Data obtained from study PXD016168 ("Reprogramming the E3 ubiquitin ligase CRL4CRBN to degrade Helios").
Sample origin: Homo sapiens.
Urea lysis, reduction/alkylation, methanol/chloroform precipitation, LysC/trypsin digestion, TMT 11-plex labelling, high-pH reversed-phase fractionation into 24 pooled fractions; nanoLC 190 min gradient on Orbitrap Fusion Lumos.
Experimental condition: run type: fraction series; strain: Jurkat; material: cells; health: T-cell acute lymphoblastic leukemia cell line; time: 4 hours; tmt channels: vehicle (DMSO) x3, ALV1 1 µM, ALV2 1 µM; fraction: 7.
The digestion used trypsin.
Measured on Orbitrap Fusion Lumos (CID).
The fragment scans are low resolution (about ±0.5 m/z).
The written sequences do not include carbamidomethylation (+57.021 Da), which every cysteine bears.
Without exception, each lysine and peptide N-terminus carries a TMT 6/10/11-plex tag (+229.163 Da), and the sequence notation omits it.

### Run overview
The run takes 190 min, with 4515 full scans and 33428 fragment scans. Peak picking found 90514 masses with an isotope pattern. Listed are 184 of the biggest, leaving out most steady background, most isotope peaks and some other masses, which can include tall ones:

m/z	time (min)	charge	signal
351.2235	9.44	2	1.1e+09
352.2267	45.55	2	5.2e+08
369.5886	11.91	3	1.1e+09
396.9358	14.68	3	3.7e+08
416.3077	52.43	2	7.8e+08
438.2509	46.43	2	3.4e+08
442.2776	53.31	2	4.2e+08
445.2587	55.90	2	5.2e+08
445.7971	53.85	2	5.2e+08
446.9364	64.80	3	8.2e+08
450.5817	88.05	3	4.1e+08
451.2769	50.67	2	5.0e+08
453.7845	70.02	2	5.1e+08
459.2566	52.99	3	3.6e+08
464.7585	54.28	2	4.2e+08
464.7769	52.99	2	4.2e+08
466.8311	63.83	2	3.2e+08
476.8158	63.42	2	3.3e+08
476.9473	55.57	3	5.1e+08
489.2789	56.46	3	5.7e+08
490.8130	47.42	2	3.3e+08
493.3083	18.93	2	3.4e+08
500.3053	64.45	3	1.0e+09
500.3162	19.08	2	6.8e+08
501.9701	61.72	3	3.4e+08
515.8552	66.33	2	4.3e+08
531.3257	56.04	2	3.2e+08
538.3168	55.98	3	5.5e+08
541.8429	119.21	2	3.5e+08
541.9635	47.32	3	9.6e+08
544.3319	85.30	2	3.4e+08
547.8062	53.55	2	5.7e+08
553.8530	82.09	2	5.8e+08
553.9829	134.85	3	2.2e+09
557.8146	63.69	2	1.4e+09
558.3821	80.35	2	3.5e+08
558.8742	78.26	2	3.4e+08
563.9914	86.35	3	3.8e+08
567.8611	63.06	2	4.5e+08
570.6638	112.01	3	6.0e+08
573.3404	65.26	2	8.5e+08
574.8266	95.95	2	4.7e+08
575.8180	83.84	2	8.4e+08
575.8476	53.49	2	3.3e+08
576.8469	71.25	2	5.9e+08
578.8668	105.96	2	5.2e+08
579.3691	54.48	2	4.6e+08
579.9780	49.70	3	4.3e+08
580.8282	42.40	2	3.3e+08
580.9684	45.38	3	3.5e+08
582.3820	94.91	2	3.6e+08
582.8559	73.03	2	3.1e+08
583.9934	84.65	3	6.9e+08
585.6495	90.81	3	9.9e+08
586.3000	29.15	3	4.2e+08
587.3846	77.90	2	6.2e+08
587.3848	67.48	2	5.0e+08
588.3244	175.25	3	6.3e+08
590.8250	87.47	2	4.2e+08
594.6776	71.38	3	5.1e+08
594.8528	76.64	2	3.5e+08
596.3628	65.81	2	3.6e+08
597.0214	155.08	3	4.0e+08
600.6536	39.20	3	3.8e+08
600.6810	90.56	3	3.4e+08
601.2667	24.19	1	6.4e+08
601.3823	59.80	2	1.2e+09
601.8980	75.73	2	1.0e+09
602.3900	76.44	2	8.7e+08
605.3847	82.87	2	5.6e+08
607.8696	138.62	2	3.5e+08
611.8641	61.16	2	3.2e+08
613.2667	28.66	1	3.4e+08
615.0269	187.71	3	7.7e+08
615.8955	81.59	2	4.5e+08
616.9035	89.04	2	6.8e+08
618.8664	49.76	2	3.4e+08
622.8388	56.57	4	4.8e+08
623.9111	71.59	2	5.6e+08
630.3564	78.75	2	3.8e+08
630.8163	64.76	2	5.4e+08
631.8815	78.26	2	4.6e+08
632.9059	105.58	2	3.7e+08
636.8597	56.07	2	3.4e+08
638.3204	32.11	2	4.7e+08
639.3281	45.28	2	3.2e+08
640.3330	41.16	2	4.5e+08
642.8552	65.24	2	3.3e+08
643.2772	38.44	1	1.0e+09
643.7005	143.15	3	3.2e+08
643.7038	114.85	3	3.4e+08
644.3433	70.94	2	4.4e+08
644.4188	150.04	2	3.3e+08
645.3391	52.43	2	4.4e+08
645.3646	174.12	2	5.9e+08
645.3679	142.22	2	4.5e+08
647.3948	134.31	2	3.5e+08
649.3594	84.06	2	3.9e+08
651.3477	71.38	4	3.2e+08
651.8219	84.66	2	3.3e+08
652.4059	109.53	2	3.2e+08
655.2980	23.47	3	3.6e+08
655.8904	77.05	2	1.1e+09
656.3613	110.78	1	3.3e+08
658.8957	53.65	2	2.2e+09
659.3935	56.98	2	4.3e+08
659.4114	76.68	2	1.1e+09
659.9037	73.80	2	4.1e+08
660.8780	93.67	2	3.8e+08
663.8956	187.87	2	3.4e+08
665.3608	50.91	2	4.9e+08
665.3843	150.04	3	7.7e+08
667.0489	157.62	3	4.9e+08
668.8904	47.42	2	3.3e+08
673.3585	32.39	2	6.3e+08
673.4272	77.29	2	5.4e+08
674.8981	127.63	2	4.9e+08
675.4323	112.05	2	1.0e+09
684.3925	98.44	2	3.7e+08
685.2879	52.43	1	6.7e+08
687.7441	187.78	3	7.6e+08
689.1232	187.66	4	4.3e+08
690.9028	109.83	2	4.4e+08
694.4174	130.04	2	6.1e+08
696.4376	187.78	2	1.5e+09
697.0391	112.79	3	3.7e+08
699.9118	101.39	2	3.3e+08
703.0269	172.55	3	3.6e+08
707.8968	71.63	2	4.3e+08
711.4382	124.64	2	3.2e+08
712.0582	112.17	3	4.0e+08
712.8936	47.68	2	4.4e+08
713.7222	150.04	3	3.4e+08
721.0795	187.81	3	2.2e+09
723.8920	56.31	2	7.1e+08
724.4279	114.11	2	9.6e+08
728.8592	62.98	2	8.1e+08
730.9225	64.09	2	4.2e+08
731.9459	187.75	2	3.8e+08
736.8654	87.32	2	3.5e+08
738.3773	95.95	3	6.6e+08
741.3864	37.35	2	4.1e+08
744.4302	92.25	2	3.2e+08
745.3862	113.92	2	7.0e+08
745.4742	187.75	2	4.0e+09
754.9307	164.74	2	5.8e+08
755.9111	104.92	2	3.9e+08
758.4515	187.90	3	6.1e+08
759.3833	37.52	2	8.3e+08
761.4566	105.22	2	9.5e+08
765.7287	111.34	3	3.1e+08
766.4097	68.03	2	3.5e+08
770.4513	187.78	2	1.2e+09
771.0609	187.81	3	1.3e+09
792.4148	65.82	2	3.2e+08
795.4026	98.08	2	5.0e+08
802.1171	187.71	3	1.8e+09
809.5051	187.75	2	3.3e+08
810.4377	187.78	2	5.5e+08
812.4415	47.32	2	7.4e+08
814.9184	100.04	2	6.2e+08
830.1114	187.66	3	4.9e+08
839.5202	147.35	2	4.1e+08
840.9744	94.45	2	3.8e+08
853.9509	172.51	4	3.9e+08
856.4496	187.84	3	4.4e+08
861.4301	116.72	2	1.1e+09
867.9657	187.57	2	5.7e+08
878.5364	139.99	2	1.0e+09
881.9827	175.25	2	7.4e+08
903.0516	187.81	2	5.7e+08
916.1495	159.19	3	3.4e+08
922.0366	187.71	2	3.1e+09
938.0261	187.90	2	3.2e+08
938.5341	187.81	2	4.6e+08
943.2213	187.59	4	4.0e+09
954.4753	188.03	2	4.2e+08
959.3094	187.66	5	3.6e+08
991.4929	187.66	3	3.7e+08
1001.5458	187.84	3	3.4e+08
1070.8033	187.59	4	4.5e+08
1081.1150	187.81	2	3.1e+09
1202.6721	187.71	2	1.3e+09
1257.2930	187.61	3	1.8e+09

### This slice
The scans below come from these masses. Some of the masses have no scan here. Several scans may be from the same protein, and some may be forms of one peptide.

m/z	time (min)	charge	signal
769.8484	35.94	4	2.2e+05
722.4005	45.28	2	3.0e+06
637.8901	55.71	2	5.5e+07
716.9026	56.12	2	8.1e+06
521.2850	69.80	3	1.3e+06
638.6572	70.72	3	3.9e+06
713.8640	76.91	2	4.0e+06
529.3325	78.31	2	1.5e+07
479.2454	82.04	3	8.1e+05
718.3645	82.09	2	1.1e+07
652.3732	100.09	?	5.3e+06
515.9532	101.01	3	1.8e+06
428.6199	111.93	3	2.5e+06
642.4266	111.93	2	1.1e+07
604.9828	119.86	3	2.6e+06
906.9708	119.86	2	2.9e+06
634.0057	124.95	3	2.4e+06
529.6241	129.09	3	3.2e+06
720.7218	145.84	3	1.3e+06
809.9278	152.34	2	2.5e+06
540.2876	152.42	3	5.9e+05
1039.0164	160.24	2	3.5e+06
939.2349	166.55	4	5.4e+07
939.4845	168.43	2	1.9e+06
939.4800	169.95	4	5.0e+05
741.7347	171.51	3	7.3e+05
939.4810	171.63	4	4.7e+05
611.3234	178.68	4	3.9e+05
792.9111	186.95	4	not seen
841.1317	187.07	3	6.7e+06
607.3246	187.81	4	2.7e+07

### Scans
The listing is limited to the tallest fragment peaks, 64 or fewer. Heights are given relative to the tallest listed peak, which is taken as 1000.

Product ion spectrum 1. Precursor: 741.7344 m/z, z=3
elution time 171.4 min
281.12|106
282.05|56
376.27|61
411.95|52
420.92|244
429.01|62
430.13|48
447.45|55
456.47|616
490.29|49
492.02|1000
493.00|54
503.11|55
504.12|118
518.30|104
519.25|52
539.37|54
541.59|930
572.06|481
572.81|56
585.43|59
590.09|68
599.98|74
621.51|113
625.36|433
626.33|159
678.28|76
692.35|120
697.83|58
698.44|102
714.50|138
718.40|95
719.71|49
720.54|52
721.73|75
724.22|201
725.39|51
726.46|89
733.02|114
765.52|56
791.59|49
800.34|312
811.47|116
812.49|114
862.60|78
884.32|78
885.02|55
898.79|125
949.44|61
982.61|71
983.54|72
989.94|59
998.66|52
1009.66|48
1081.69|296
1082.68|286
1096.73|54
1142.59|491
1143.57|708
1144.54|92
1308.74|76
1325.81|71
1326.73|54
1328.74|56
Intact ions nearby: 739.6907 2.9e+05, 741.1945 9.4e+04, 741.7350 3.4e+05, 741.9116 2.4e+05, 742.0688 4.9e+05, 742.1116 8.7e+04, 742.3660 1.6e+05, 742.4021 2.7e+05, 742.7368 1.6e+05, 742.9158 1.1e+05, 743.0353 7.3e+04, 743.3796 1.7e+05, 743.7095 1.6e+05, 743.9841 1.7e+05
Putative peptide: ASAPGLGGAAVPSFWPPNAAR
Confidence: 90%
Protein: Fumarate hydratase, mitochondrial (FH, P07954)
Ion assignments: b10++ at 492.02 | b11++ at 541.59 | b9++ at 456.47 | y10 at 1142.59 | y10++ at 572.06 | y6 at 625.36 | b15++ at 800.34 | b11 at 1081.69 | b8++ at 420.92 | y6 iso1 at 626.33 | y13++ at 692.35 | y7 at 811.47 | y11++ at 621.51 | b6 at 726.46 | b10 at 982.61 | b12++ at 590.09 | a5 at 585.43 | b7-H2O at 765.52

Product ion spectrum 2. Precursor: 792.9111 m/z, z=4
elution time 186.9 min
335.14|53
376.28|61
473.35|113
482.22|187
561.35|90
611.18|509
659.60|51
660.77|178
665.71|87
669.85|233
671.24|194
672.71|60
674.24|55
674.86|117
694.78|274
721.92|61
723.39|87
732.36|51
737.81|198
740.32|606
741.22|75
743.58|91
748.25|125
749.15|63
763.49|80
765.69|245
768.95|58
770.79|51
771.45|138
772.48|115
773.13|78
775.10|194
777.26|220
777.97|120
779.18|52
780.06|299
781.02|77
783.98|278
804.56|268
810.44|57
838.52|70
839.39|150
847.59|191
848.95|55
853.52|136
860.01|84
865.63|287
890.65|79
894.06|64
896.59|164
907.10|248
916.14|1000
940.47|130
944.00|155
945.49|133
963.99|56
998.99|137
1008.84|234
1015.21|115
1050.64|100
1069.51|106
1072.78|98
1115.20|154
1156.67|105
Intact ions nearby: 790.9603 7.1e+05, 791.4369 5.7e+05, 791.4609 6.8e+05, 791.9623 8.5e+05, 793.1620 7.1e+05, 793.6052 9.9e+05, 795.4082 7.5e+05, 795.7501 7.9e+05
Putative peptide: AIPLVLVSGNHDIGNTPTAETVEEFCR
Confidence: 99%
Protein: Serine/threonine-protein phosphatase CPPED1 (CPPED1, Q9BRF8)
Ion assignments: b16++ at 916.14 | y5 at 740.32 | y4 at 611.18 | b13++ at 780.06 | b15++ at 865.63 | b16-H2O++ at 907.10 | y11++ at 669.85 | y13++ at 777.26 | y3 at 482.22 | b20++ at 1115.20 | y6 at 839.39 | y7 at 940.47 | b18++ at 1015.21 | y8 at 1069.51 | b21-H2O++ at 1156.67 | b19++ at 1050.64 | y5 iso1 at 741.22 | y2 at 335.14 | y17+++ at 659.60

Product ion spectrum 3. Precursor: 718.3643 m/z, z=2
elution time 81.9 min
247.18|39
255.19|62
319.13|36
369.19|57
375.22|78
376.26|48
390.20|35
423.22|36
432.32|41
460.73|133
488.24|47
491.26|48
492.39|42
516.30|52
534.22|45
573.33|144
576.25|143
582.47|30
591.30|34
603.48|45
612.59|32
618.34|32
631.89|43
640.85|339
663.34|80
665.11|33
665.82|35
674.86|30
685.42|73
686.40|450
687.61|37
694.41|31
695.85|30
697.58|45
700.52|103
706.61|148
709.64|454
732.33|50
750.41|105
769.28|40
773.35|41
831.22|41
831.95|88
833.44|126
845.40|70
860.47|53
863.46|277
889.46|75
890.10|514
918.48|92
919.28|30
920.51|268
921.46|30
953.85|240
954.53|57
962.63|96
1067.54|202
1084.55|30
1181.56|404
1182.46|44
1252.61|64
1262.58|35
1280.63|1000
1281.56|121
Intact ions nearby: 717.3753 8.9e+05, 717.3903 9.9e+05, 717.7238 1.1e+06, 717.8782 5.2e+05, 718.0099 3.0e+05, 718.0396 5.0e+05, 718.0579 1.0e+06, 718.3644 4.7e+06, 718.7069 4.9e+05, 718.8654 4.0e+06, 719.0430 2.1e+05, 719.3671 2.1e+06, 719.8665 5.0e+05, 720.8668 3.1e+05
Putative peptide: CSVSSLGFNVH
Confidence: 99%
Protein: DNA repair protein RAD50 (RAD50, Q92878)
Ion assignments: b10 at 1280.63 | p-H2O++ at 709.64 | y6 at 686.40 | b9 at 1181.56 | b6 at 863.46 | b7 at 920.51 | b8 at 1067.54 | y5 at 573.33 | b3 at 576.25 | b10 iso1 at 1281.56 | b5 at 750.41 | b4 at 663.34 | b6-H2O at 845.40 | y2 at 255.19 | y3 at 369.19 | y8 at 860.47 | y4 at 516.30 | b5-H2O at 732.33 | b9 iso1 at 1182.46 | y7 at 773.35 | b10-H2O at 1262.58 | b1 at 390.20 | b7 iso1 at 921.46

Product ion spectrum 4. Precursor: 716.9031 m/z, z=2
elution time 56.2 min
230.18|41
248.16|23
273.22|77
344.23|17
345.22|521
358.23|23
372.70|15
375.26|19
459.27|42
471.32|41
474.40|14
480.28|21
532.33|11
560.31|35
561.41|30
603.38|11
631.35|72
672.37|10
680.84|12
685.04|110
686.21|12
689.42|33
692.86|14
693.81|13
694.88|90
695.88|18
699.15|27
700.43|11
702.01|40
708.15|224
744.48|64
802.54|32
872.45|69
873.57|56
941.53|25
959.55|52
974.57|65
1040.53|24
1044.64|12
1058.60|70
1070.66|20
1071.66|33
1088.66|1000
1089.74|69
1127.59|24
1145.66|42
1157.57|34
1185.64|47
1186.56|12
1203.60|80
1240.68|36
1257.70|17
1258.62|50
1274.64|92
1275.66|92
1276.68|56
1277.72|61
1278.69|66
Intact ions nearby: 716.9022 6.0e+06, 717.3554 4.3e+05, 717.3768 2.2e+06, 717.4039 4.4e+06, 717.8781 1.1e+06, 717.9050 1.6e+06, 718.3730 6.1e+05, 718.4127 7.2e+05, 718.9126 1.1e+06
Putative peptide: N(deam)NTALQSVSLR
Confidence: 85%
Could also be: NN(deam)TALQSVSLR, probability 10%
Positional isomers that this scan does not fully resolve.
Protein: Rho guanine nucleotide exchange factor 2 (ARHGEF2, Q92974)
Ion assignments under the best match: y10 at 1088.66 | b1 at 345.22 | p-H2O++ at 708.15 | b4 at 631.35 | b8 at 1058.60 | b6 at 872.45 | y10 iso1 at 1089.74 | y9 at 974.57 | b5 at 744.48 | b7 at 959.55 | b10 at 1258.62 | b2 at 459.27 | b9 at 1145.66 | b10-H2O at 1240.68 | b3 at 560.31 | y6 at 689.42 | y10-NH3 at 1071.66 | y7 at 802.54 | b7-H2O at 941.53 | b8-H2O at 1040.53 | b9-H2O at 1127.59 | y3-NH3 at 358.23 | y10-H2O at 1070.66 | y3 at 375.26 | y4 at 474.40 | a3 at 532.33

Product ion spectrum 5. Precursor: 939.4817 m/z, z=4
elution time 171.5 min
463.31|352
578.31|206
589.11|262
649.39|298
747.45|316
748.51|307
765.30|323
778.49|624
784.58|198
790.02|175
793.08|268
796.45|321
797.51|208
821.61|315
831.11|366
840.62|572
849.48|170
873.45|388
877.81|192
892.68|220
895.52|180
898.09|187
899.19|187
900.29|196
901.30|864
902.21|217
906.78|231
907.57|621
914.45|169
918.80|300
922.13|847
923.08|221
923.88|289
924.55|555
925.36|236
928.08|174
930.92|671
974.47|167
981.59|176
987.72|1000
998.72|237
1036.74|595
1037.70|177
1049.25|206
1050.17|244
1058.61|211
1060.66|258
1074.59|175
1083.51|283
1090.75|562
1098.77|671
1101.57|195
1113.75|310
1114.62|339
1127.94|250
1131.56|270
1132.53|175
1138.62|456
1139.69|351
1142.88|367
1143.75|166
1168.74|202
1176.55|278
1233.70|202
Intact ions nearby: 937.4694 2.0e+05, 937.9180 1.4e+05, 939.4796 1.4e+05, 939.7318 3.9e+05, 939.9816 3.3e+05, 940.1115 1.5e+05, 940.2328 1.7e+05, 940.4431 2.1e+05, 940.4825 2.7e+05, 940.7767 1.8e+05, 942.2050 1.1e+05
Putative peptide: DIQN(deam)TQCLLNVEHLSAGCPHVTLQFADSK
Confidence: 45%
Could also be: DIQNTQCLLN(deam)VEHLSAGCPHVTLQFADSK, probability 15%; DIQNTQ(deam)CLLNVEHLSAGCPHVTLQFADSK, probability 15%; DIQ(deam)NTQCLLNVEHLSAGCPHVTLQFADSK, probability 10%
Positional isomers that this scan does not fully resolve.
Protein: Staphylococcal nuclease domain-containing protein 1 (SND1, Q7KZF4)
Ion assignments under the best match: y6 at 924.55 | y8 at 1138.62 | b21+++ at 873.45 | b18++ at 1142.88 | y2 at 463.31 | y8 iso1 at 1139.69 | y5 at 796.45 | y18++ at 1113.75 | y4 at 649.39 | y15++ at 923.88 | b15++ at 998.72 | y6 iso1 at 925.36 | y5 iso1 at 797.51 | y3 at 578.31 | y17++ at 1049.25

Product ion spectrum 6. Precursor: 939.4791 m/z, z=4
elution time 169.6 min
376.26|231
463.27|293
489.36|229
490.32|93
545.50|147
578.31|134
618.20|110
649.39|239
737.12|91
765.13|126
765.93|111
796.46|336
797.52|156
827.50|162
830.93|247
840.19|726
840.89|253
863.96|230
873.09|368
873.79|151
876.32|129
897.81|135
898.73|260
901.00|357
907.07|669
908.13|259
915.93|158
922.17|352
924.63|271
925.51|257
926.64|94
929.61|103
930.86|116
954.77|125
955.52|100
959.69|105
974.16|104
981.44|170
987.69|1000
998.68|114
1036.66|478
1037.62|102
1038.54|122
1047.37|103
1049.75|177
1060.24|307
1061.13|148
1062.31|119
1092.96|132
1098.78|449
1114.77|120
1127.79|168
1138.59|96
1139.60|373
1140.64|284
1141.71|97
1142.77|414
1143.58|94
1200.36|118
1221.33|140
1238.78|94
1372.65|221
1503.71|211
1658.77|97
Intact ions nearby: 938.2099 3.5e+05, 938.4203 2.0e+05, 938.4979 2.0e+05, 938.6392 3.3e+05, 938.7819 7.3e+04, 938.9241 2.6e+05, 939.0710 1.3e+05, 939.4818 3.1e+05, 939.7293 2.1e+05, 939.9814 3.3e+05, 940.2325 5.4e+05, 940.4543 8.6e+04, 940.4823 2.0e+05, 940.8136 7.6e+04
Putative peptide: DIQNTQCLLNVEHLSAGCPHVTLQ(deam)FADSK
Confidence: 85%
Could also be: DIQNTQCLLN(deam)VEHLSAGCPHVTLQFADSK, probability 5%
Positional isomers that this scan does not fully resolve.
Protein: Staphylococcal nuclease domain-containing protein 1 (SND1, Q7KZF4)
Ion assignments under the best match: b20+++ at 840.19 | b25+++ at 1036.66 | y8 at 1139.60 | b21+++ at 873.09 | y5 at 796.46 | b26+++ at 1060.24 | y2 at 463.27 | y8 iso1 at 1140.64 | y15++ at 924.63 | y6 at 925.51 | y4 at 649.39 | y1 at 376.26 | y17++ at 1049.75 | y5 iso1 at 797.52 | y3 at 578.31 | b14++ at 954.77 | y7 at 1038.54 | b6 at 929.61 | y6 iso1 at 926.64 | y9 at 1238.78 | y11++ or y18-H2O+++ at 737.12

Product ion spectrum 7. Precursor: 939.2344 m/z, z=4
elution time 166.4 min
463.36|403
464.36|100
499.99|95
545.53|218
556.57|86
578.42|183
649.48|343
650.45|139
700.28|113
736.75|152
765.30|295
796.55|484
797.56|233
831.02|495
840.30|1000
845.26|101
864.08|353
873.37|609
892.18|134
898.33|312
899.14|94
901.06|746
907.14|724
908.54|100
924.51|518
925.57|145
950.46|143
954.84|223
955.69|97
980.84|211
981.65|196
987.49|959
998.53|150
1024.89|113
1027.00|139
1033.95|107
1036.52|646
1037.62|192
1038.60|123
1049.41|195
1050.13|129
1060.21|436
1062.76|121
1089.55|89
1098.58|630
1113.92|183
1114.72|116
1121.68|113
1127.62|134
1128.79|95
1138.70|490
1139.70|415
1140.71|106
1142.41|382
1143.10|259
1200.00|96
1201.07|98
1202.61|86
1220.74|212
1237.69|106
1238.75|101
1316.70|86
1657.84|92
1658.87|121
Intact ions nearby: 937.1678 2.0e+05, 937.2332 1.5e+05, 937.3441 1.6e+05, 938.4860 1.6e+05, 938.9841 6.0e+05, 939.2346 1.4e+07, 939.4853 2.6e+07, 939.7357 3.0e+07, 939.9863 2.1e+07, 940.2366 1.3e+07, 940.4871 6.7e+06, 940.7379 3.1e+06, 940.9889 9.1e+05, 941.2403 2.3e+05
Compared with scan 6, the neutral mass is about 0.98 Da lighter. Recurring here: scan 6's b14++, y2, y3, y4, y5 and y17++.
Putative peptide: DIQNTQCLLNVEHLSAGCPHVTLQFADSK
Confidence: 99%
Protein: Staphylococcal nuclease domain-containing protein 1 (SND1, Q7KZF4)
Ion assignments: y6 at 924.51 | y8 at 1138.70 | y5 at 796.55 | y8 iso1 at 1139.70 | y2 at 463.36 | b18++ at 1142.41 | y4 at 649.48 | b13++ at 898.33 | y5 iso1 at 797.56 | b14++ at 954.84 | y16++ at 980.84 | y17++ at 1049.41 | y7 at 1037.62 | y3 at 578.42 | y18++ at 1113.92 | y6 iso1 at 925.57 | y4 iso1 at 650.45 | y7 iso1 at 1038.60 | y8-NH3 at 1121.68 | b16++ at 1033.95 | y9 at 1237.69 | y9 iso1 at 1238.75 | y2 iso1 at 464.36 | b12 at 1657.84 | b7 at 1089.55 | b8 at 1202.61

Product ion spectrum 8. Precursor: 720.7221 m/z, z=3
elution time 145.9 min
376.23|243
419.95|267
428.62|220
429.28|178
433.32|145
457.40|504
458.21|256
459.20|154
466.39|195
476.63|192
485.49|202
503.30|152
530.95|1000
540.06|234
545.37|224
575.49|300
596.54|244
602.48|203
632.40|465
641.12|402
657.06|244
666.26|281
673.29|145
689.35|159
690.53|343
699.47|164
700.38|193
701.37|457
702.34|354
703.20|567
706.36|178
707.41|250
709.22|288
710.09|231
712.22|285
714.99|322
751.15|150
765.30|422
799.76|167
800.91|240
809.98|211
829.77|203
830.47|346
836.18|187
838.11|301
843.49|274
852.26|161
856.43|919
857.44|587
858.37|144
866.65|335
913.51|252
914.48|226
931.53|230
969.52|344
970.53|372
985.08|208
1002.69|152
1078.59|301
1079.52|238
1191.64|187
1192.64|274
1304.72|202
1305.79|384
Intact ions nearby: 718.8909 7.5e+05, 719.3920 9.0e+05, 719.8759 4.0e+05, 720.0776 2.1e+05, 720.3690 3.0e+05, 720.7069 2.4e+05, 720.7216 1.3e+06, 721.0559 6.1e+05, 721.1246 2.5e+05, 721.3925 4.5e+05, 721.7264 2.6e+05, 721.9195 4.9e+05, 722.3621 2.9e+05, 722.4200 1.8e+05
Putative peptide: TGDVVETFILHSSSPSVR
Confidence: 99%
Protein: Triple functional domain protein (TRIO, O75962)
Ion assignments: y8 at 856.43 | y8 iso1 at 857.44 | y6 at 632.40 | b5 at 701.37 | b12++ at 765.30 | b6 at 830.47 | y9 at 969.52 | p-H2O+++ at 714.99 | b8 at 1078.59 | b7-H2O at 913.51 | y12-H2O++ at 657.06 | b9++ at 596.54 | b8 iso1 at 1079.52 | b7 at 931.53 | y5 at 545.37 | b4 at 602.48 | y15++ at 829.77 | b10 at 1304.72 | y9++ at 485.49 | b9 at 1191.64 | b14++ at 852.26 | b3 at 503.30

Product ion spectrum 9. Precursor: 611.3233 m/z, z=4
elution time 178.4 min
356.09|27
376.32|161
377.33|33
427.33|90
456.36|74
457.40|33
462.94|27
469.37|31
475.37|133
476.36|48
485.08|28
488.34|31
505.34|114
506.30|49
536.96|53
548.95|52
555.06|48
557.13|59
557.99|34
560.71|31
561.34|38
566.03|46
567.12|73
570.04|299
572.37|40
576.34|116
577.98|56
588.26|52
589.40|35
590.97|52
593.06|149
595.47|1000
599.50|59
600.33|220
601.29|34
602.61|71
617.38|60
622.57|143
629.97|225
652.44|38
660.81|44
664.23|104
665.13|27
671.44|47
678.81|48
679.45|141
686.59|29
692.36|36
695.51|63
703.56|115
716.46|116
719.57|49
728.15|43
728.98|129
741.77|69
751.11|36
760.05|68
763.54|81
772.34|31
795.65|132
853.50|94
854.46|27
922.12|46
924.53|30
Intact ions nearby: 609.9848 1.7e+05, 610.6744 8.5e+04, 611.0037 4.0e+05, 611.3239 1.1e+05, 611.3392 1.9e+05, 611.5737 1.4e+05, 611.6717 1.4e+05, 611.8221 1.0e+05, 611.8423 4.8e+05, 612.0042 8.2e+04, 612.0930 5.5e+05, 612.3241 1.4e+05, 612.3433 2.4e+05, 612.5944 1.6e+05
Putative peptide: RLEEALMADM(ox)LAHVEELAR
Confidence: 98%
Protein: Methyl-CpG-binding domain protein 3 (MBD3, O95983)
Ion assignments: b9++ at 629.97 | a3 or y5-NH3 at 600.33 | y10++ at 593.06 | b12++ at 795.65 | y6 at 716.46 | b10++ at 703.56 | y7 at 853.50 | y7++ at 427.33 | y5 at 617.38 | y4 at 488.34 | y7 iso1 at 854.46

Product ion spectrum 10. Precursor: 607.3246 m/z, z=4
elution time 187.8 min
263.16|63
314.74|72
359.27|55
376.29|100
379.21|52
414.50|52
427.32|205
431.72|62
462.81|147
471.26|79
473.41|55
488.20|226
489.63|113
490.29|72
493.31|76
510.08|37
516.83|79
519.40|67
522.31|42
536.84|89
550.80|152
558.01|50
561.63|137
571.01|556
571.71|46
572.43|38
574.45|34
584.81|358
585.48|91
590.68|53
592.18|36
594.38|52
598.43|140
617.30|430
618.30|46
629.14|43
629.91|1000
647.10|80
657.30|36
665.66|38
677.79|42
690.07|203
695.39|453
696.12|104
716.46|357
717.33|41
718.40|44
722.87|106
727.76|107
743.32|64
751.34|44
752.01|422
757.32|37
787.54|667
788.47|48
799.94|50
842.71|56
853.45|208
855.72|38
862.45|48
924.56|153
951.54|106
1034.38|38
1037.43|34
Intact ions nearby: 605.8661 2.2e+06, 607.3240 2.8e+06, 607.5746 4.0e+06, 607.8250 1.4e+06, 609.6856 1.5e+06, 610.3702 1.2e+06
Compared with scan 9, this peptide measures about 15.99 Da lighter. Recurring here: scan 9's b9++, y4, y5, y6, y7 and y7++. Moved by the same mass, divided by the ion's charge: that scan's b10++ to 695.39, b12++ to 787.54, y10++ to 584.81.
Putative peptide: RLEEALMADMLAHVEELAR
Confidence: 99%
Protein: Methyl-CpG-binding domain protein 3 (MBD3, O95983)
Ion assignments: b9++ at 629.91 | b12++ at 787.54 | b13+++ at 571.01 | b10++ at 695.39 | y5 at 617.30 | b11++ at 752.01 | y10++ at 584.81 | y6 at 716.46 | y4 at 488.20 | y7 at 853.45 | y7++ at 427.32 | b16+++ at 690.07 | y8 at 924.56 | y8++ at 462.81 | b17+++ at 727.76 | b7++ at 536.84 | b15+++ at 647.10 | y9++ at 519.40 | y3 at 359.27 | y14++ at 799.94 | y5 iso1 at 618.30 | y12++ at 677.79 | y6 iso1 at 717.33 | b4 at 757.32 | y9 at 1037.43

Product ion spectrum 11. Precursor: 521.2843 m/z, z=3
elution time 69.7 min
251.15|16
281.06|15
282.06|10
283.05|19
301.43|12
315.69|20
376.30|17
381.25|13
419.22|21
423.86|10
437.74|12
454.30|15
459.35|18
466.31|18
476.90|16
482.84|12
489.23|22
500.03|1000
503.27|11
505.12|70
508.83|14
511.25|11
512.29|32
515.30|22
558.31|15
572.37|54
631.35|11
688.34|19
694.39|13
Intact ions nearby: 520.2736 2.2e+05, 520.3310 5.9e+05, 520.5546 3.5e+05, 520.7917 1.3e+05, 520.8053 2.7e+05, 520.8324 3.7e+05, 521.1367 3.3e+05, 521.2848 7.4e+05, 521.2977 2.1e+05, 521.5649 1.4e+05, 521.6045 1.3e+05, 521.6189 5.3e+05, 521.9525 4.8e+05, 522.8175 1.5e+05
Putative peptide: RDEMLGLVPM(ox)R
Confidence: 90%
Protein: DNA repair protein RAD50 (RAD50, Q92878)
Ion assignments: y4-H2O at 500.03 | b8++ at 572.37 | p-H2O+++ at 515.30 | y3 at 419.22

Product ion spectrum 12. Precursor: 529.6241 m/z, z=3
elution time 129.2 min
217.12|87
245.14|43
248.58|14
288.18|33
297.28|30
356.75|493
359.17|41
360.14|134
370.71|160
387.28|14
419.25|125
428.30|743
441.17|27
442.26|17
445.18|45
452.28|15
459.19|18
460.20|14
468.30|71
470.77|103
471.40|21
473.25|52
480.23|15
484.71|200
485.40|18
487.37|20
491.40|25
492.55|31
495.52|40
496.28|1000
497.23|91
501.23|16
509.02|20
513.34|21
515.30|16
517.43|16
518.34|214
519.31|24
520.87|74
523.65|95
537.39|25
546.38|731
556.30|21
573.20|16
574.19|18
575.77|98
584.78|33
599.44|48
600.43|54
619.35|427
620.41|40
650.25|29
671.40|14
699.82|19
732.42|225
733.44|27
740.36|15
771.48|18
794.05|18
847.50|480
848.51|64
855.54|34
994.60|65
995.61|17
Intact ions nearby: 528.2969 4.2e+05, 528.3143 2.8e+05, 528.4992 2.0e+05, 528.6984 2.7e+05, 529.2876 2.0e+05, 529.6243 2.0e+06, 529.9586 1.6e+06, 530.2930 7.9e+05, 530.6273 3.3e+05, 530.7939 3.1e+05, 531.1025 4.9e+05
Putative peptide: EHPFDITVMIR
Confidence: 99%
Protein: Protein GPR108 (GPR108, Q9NPR9)
Ion assignments: b2 at 496.28 | b5++ at 428.30 | y9++ at 546.38 | y7 at 847.50 | y5 at 619.35 | y6 at 732.42 | y4 at 518.34 | b6++ at 484.71 | b4++ at 370.71 | y3 at 419.25 | b8-H2O++ at 575.77 | p-H2O+++ at 523.65 | b2 iso1 at 497.23 | a2 at 468.30 | y8 at 994.60 | y7 iso1 at 848.51 | b1 at 359.17 | y5 iso1 at 620.41 | b5 at 855.54 | b8++ at 584.78 | y2 at 288.18 | b3++ at 297.28 | b9++ at 650.25 | y6 iso1 at 733.44 | y9-H2O++ at 537.39 | y4 iso1 at 519.31 | y8 iso1 at 995.61

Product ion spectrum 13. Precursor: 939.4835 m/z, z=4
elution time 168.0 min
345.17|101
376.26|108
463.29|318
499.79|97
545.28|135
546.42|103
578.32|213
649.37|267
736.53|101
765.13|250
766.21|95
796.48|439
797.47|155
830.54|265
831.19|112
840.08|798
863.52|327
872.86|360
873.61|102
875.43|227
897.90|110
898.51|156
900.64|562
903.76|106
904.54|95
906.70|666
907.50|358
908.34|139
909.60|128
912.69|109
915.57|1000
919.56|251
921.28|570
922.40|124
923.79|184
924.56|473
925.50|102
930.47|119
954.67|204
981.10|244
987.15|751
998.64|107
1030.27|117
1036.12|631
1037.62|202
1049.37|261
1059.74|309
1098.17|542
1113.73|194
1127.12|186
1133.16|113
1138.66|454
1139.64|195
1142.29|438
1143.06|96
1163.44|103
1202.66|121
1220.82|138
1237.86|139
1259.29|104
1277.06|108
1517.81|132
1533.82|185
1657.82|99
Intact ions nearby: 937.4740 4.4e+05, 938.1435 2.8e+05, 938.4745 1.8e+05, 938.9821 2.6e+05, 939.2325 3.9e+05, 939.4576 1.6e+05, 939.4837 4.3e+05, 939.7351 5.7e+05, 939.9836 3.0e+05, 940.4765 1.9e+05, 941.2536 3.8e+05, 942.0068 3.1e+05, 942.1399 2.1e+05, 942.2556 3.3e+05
Putative peptide: DIQNTQCLLNVEHLSAGCPHVTLQFADSK selected as M+1
Confidence: 85%
Could also be: something unlisted, probability 15%
Protein: Staphylococcal nuclease domain-containing protein 1 (SND1, Q7KZF4)
Ion assignments: b20+++ at 840.08 | b24+++ at 987.15 | b22+++ at 906.70 | b25+++ at 1036.12 | b27+++ at 1098.17 | y6 at 924.56 | y8 at 1138.66 | y5 at 796.48 | b18++ at 1142.29 | b21+++ at 872.86 | y2 at 463.29 | b26+++ at 1059.74 | y4 at 649.37 | y17++ at 1049.37 | y3 at 578.32 | b14++ at 954.67 | y7 at 1037.62 | y8 iso1 at 1139.64 | y18++ at 1113.73 | b28+++ at 1127.12 | y15++ at 923.79 | y5 iso1 at 797.47 | b7++ at 545.28 | b8 at 1202.66 | b18-H2O++ at 1133.16 | b13++ at 897.90 | y1 at 376.26 | y21++ at 1277.06 | b20++ at 1259.29 | y19++ at 1163.44 | y6 iso1 at 925.50 | b1 at 345.17 | y11++ at 736.53 | b12 at 1657.82

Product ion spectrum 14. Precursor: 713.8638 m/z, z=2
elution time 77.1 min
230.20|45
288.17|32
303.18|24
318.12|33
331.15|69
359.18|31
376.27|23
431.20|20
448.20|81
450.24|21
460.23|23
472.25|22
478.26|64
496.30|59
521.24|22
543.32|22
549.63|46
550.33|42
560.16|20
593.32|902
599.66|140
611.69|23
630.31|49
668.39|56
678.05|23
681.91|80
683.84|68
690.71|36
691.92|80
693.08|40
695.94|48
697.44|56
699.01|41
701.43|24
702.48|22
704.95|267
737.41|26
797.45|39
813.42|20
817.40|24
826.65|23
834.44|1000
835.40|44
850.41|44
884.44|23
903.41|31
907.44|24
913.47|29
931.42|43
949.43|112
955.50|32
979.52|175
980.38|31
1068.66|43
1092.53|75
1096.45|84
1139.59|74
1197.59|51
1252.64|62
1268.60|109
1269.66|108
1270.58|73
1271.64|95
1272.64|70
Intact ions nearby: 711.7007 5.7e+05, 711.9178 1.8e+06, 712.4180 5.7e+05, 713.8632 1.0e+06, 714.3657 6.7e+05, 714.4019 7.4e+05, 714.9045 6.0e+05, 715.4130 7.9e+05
Putative peptide: TFN(deam)GSIELCR
Confidence: 99%
Protein: Rho guanine nucleotide exchange factor 2 (ARHGEF2, Q92974)
Ion assignments: y7 at 834.44 | b3 at 593.32 | p-H2O++ at 704.95 | b7 at 979.52 | y8 at 949.43 | y9 at 1096.45 | y3 at 448.20 | b8 at 1092.53 | b1 at 331.15 | b2 at 478.26 | b9 at 1252.64 | y7 iso1 at 835.40 | b6 at 850.41 | y8-H2O at 931.42 | y2-NH3 at 318.12 | b7 iso1 at 980.38 | b5 at 737.41 | y7-NH3 at 817.40 | a1 at 303.18 | b2-H2O at 460.23 | a2 at 450.24 | y3-NH3 at 431.20 | y4-NH3 at 560.16

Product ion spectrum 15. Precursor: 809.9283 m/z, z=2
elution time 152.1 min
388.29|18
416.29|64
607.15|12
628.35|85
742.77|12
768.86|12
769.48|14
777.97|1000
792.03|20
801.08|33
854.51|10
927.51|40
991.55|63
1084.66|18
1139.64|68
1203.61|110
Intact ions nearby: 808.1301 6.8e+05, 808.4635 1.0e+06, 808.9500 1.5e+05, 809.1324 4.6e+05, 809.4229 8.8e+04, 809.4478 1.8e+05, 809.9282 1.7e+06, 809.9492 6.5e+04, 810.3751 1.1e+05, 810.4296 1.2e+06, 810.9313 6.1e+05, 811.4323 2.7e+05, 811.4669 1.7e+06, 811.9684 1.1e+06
Putative peptide: WPDLLTEM(ox)VNR
Confidence: 99%
Protein: Exportin-2 (CSE1L, P55060)
Ion assignments: y10 at 1203.61 | b3 at 628.35 | b1 at 416.29 | y8 at 991.55 | a6 at 927.51 | p-H2O++ at 801.08 | b7 at 1084.66 | b5 at 854.51

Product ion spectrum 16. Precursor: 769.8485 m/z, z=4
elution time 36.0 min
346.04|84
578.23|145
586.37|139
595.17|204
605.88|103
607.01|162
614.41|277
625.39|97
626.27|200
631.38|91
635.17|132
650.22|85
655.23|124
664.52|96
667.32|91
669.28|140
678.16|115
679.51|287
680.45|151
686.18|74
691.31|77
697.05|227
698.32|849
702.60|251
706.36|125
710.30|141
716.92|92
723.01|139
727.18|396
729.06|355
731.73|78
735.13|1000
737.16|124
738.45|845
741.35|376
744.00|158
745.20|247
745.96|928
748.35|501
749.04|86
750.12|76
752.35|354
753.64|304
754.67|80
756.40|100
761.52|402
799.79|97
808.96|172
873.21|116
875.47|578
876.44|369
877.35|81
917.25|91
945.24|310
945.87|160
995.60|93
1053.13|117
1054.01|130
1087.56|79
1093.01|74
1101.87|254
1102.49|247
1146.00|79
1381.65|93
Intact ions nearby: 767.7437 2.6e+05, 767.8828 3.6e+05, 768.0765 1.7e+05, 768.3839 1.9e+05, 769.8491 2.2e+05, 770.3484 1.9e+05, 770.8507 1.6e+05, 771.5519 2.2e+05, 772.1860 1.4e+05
Putative peptide: LQDSSDPDTGSEEEGSSRLSPPHS(ph)PR
Confidence: 55%
Could also be: LQDSSDPDTGSEEEGSSRLS(ph)PPHSPR, probability 10%; something unlisted, probability 35%
Positional isomers that this scan does not fully resolve.
Protein: Rho guanine nucleotide exchange factor 2 (ARHGEF2, Q92974), if the peptide is right
Ion assignments under the best match: y20+++ or y13-H2O++ at 735.13 | b6 at 875.47 | b6 iso1 at 876.44 | y17++ at 945.24 | y12++ at 679.51 | y19+++ at 702.60 | y13++ at 744.00 | b3 at 586.37 | b18++ at 1054.01 | y5-H2O or b4-H2O at 655.23 | y19++ at 1053.13 | y15++ at 873.21 | y18++ at 995.60 | b8 at 1087.56

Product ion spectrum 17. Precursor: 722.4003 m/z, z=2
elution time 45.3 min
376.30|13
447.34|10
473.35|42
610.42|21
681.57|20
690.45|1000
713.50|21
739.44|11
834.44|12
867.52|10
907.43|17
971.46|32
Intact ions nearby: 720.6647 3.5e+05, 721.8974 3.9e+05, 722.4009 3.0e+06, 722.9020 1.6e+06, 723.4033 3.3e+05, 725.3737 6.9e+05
Putative peptide: SM(ox)LQEYAK
Confidence: 90%
Protein: Exportin-2 (CSE1L, P55060)
Ion assignments: p-H2O++ at 713.50 | y3 at 610.42 | y1 at 376.30 | b5 at 834.44 | y2 at 447.34

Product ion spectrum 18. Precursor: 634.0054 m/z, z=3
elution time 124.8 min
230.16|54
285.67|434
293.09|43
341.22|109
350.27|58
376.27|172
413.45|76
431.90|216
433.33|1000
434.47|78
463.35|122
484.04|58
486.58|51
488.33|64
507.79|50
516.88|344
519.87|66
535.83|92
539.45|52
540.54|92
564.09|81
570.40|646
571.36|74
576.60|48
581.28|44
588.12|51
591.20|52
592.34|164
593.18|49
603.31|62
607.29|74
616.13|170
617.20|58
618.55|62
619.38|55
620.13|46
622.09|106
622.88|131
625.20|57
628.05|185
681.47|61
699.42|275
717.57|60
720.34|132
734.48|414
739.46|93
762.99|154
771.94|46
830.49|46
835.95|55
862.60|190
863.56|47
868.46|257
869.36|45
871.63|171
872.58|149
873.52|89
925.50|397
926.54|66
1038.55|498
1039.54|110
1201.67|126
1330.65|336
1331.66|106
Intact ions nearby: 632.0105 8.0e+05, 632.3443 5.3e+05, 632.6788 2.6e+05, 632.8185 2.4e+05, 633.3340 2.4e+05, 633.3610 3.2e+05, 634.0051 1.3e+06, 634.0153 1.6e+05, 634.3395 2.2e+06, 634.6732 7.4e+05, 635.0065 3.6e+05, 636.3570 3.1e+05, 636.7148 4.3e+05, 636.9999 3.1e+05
Putative peptide: NTFFEGLYEHGK
Confidence: 99%
Protein: Protein cramped-like (CRAMP1, Q96RY5)
Ion assignments: y2 at 433.33 | y3 at 570.40 | b7 at 1038.55 | y3++ at 285.67 | b10++ at 734.48 | b6 at 925.50 | y7++ at 516.88 | b9 at 1330.65 | y4 at 699.42 | b5 at 868.46 | y5++ at 431.90 | y5 at 862.60 | p-H2O+++ at 628.05 | y1 at 376.27 | b3 at 592.34 | b11++ at 762.99 | b8 at 1201.67 | b6++ at 463.35 | b7 iso1 at 1039.54 | b9 iso1 at 1331.66 | b4 at 739.46 | y2 iso1 at 434.47 | y3 iso1 at 571.36 | b6 iso1 at 926.54 | y6++ at 488.33 | y4-H2O at 681.47 | y4++ at 350.27 | y7-H2O++ at 507.79 | b3 iso1 at 593.18 | y5 iso1 at 863.56 | b5 iso1 at 869.36 | y8++ at 581.28

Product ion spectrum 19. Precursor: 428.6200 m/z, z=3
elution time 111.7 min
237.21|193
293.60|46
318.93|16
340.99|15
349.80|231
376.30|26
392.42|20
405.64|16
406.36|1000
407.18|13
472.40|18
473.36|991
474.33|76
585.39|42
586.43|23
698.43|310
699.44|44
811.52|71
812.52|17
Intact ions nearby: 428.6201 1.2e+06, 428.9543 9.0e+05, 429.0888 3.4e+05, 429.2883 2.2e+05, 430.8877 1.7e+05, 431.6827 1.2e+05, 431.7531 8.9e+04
Putative peptide: QLNLLPK
Confidence: 85%
Could also be: something unlisted, probability 15%
Ion assignments: b5++ at 406.36 | y2 at 473.36 | b4 at 698.43 | b4++ at 349.80 | y2++ at 237.21 | y2 iso1 at 474.33 | b5 at 811.52 | b3 at 585.39 | y1 at 376.30 | b5 iso1 at 812.52

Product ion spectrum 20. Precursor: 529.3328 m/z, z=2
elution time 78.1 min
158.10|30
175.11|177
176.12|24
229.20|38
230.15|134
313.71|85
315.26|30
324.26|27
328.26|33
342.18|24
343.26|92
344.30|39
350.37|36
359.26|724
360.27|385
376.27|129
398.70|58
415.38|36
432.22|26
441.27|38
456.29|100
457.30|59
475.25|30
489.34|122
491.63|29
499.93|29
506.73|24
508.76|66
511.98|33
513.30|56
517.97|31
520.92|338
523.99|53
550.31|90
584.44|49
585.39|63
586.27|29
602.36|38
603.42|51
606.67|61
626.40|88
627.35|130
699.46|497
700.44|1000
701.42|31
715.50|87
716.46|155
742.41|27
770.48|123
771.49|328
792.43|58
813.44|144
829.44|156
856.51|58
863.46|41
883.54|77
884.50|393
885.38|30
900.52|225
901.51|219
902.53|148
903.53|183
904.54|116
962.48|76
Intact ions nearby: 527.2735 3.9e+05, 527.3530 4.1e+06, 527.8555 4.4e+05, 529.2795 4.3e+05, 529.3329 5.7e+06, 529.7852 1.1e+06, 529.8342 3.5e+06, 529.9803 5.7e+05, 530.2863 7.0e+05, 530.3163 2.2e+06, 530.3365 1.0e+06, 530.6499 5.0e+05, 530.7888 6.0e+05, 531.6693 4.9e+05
Putative peptide: LLQDAIR
Confidence: 50%
Could also be: LLQDALR, probability 50%
Mass alone cannot separate the I and L versions.
Protein: Rho guanine nucleotide exchange factor 2 (ARHGEF2, Q92974) (or a close relative)
Ion assignments under the best match: y3 at 359.26 | b4 at 699.46 | y1 at 175.11 | b5 at 770.48 | b2 or y4-H2O at 456.29 | b1 at 343.26 | y6 at 715.50 | b6 at 883.54 | y5-NH3 at 585.39 | b3 at 584.44 | y5 at 602.36 | a1 at 315.26 | y1-NH3 at 158.10 | y5-NH3 iso1 at 586.27 | y3-NH3 at 342.18

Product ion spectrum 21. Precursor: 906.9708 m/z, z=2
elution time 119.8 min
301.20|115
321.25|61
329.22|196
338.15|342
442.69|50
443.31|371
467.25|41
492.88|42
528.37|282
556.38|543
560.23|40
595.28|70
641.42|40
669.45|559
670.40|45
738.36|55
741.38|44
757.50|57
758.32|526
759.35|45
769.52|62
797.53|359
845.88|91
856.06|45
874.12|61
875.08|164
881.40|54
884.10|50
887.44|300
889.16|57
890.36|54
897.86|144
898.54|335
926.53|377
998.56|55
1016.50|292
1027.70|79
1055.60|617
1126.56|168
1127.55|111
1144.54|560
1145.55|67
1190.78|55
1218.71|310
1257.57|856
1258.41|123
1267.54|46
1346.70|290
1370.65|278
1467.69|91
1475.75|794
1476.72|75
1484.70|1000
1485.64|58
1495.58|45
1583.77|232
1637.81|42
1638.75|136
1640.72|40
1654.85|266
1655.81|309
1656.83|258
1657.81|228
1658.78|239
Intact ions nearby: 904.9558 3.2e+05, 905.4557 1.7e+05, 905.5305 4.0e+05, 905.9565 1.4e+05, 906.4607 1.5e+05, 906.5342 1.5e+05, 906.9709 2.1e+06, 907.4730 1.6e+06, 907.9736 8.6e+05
Putative peptide: VNIIQEEYQEYR
Confidence: 99%
Protein: DIS3-like exonuclease 1 (DIS3L, Q8TF46)
Ion assignments: y11 at 1484.70 | y9 at 1257.57 | b10 at 1475.75 | b7 at 1055.60 | y8 at 1144.54 | b4 at 669.45 | b3 at 556.38 | y5 at 758.32 | b6 at 926.53 | b2 at 443.31 | b5 at 797.53 | y2 at 338.15 | b8 at 1218.71 | y6 at 887.44 | y7 at 1016.50 | b9 at 1346.70 | a3 at 528.37 | y10 at 1370.65 | b1 at 329.22 | y8-H2O at 1126.56 | p-H2O++ at 897.86 | b11 at 1638.75 | y9 iso1 at 1258.41 | a1 at 301.20 | y8-H2O iso1 at 1127.55 | y11-NH3 at 1467.69 | a7 at 1027.70 | b10 iso1 at 1476.72 | y4 at 595.28 | y8 iso1 at 1145.55 | a5 at 769.52 | y2-NH3 at 321.25 | y11 iso1 at 1485.64 | y7-H2O at 998.56 | y5 iso1 at 759.35 | b4 iso1 at 670.40 | y5-NH3 at 741.38 | y3 at 467.25 | a4 at 641.42

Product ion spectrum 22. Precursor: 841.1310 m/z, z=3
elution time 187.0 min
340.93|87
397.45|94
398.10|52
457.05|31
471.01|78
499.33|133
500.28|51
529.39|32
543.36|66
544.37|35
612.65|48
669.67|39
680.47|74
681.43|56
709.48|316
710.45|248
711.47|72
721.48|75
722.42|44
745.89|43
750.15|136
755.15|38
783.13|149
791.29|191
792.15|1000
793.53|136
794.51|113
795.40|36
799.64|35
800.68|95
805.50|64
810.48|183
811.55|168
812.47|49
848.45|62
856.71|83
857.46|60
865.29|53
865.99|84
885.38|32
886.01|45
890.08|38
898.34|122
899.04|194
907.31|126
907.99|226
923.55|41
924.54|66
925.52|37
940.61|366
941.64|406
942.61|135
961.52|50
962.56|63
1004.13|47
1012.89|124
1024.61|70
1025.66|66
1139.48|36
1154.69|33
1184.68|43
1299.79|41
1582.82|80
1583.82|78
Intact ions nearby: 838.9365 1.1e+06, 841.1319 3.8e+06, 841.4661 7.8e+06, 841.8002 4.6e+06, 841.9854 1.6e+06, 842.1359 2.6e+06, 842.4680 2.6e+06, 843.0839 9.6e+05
Putative peptide: VTLHLFPGENCTLTPLPGVAR
Confidence: 99%
Protein: Protein cramped-like (CRAMP1, Q96RY5)
Ion assignments: b6 at 940.61 | y7 at 709.48 | y8 at 810.48 | b5 at 793.53 | y5 at 499.33 | b14++ at 907.31 | b14-H2O++ or b14-NH3++ at 898.34 | b5++ at 397.45 | b4++ at 340.93 | b13++ at 856.71 | b6++ at 471.01 | b4 at 680.47 | y10 at 1024.61 | b3 at 543.36 | y5 iso1 at 500.28 | y11 at 1184.68 | y9 at 923.55

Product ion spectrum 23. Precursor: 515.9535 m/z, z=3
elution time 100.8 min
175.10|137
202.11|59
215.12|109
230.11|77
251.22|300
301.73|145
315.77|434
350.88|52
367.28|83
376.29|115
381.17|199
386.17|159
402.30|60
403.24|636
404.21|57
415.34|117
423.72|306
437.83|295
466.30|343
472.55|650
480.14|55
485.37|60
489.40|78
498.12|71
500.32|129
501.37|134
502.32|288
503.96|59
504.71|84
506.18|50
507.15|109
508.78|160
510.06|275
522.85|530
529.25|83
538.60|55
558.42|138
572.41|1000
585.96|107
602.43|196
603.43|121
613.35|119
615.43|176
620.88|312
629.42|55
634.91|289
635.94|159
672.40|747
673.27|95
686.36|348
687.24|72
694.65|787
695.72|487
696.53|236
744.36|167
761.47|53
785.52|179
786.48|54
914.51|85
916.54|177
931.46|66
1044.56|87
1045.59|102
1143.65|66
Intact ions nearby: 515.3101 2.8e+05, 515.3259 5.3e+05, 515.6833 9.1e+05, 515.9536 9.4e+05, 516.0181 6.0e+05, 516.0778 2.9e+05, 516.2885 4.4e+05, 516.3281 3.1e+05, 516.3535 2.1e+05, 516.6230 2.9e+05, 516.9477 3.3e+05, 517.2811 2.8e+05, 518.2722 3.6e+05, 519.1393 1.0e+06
Putative peptide: RDEMLGLVPMR
Confidence: 99%
Protein: DNA repair protein RAD50 (RAD50, Q92878)
Ion assignments: b8++ at 572.41 | y6 at 672.40 | y3 at 403.24 | b7++ at 522.85 | b3++ at 315.77 | b10++ at 686.36 | b6++ at 466.30 | b9++ at 620.88 | b2++ at 251.22 | b5++ at 437.83 | y4 at 502.32 | p-H2O+++ at 510.06 | b4++ at 381.17 | a3 at 602.43 | y7 at 785.52 | y8 at 916.54 | y5 at 615.43 | b4-NH3 at 744.36 | y3-NH3 or b1 at 386.17 | y1 at 175.10 | b2 at 501.37 | b3-NH3 at 613.35 | y9 at 1045.59 | y6 iso1 at 673.27 | b7 at 1044.56 | b6-NH3 at 914.51 | b8 at 1143.65 | b6 at 931.46 | y4-NH3 at 485.37 | y3++ at 202.11 | y3 iso1 at 404.21 | y7 iso1 at 786.48 | b4 at 761.47

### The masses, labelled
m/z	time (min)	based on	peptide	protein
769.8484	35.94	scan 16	LQDSSDPDTGSEEEGSSRLSPPHS(ph)PR (uncertain)	ARHGEF2, if the peptide is right
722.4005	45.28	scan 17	SM(ox)LQEYAK	CSE1L
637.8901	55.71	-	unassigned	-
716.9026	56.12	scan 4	N(deam)NTALQSVSLR (site uncertain)	ARHGEF2
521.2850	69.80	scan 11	RDEMLGLVPM(ox)R	RAD50
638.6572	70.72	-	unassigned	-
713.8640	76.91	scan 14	TFN(deam)GSIELCR	ARHGEF2
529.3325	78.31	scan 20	LLQDAIR (I or L uncertain)	ARHGEF2 (or a close relative)
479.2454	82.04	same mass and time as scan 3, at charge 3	CSVSSLGFNVH	RAD50
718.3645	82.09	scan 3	CSVSSLGFNVH	RAD50
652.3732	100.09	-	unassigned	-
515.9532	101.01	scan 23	RDEMLGLVPMR	RAD50
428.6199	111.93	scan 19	QLNLLPK	-
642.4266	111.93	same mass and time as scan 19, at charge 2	QLNLLPK	-
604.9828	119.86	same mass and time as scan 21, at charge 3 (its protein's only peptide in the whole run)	VNIIQEEYQEYR	DIS3L (rests on one peptide)
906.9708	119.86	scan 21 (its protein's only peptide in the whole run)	VNIIQEEYQEYR	DIS3L (rests on one peptide)
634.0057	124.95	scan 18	NTFFEGLYEHGK	CRAMP1
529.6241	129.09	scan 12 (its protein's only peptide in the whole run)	EHPFDITVMIR	GPR108 (rests on one peptide)
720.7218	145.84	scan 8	TGDVVETFILHSSSPSVR	TRIO
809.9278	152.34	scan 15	WPDLLTEM(ox)VNR	CSE1L
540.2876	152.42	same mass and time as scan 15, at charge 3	WPDLLTEM(ox)VNR	CSE1L
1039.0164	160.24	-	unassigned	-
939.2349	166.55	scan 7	DIQNTQCLLNVEHLSAGCPHVTLQFADSK	SND1
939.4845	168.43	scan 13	DIQNTQCLLNVEHLSAGCPHVTLQFADSK selected as M+1	SND1
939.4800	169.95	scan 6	DIQNTQCLLNVEHLSAGCPHVTLQ(deam)FADSK (site uncertain)	SND1
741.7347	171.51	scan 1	ASAPGLGGAAVPSFWPPNAAR	FH
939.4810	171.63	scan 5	DIQN(deam)TQCLLNVEHLSAGCPHVTLQFADSK (site uncertain)	SND1
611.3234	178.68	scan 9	RLEEALMADM(ox)LAHVEELAR	MBD3
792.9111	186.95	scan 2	AIPLVLVSGNHDIGNTPTAETVEEFCR	CPPED1
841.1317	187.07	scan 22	VTLHLFPGENCTLTPLPGVAR	CRAMP1
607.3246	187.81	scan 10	RLEEALMADMLAHVEELAR	MBD3

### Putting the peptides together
- Scans 3, 11 and 23: 2 peptides of DNA repair protein RAD50 (RAD50, Q92878). These scans cover residues 726-736 and 1302-1312 of its 1312 residues.
- Scans 4, 14 and 20: 3 peptides of Rho guanine nucleotide exchange factor 2 (ARHGEF2, Q92974). These scans cover residues 101-111, 654-660 and 707-716 of its 986 residues. 1 of the peptides could also come from a close relative. Scan 16 may belong here too.
- Scans 15 and 17: 2 peptides of Exportin-2 (CSE1L, P55060). These scans cover residues 127-137 and 411-418 of its 971 residues.
- Scans 18 and 22: 2 peptides of Protein cramped-like (CRAMP1, Q96RY5). These scans cover residues 172-183 and 394-414 of its 1269 residues.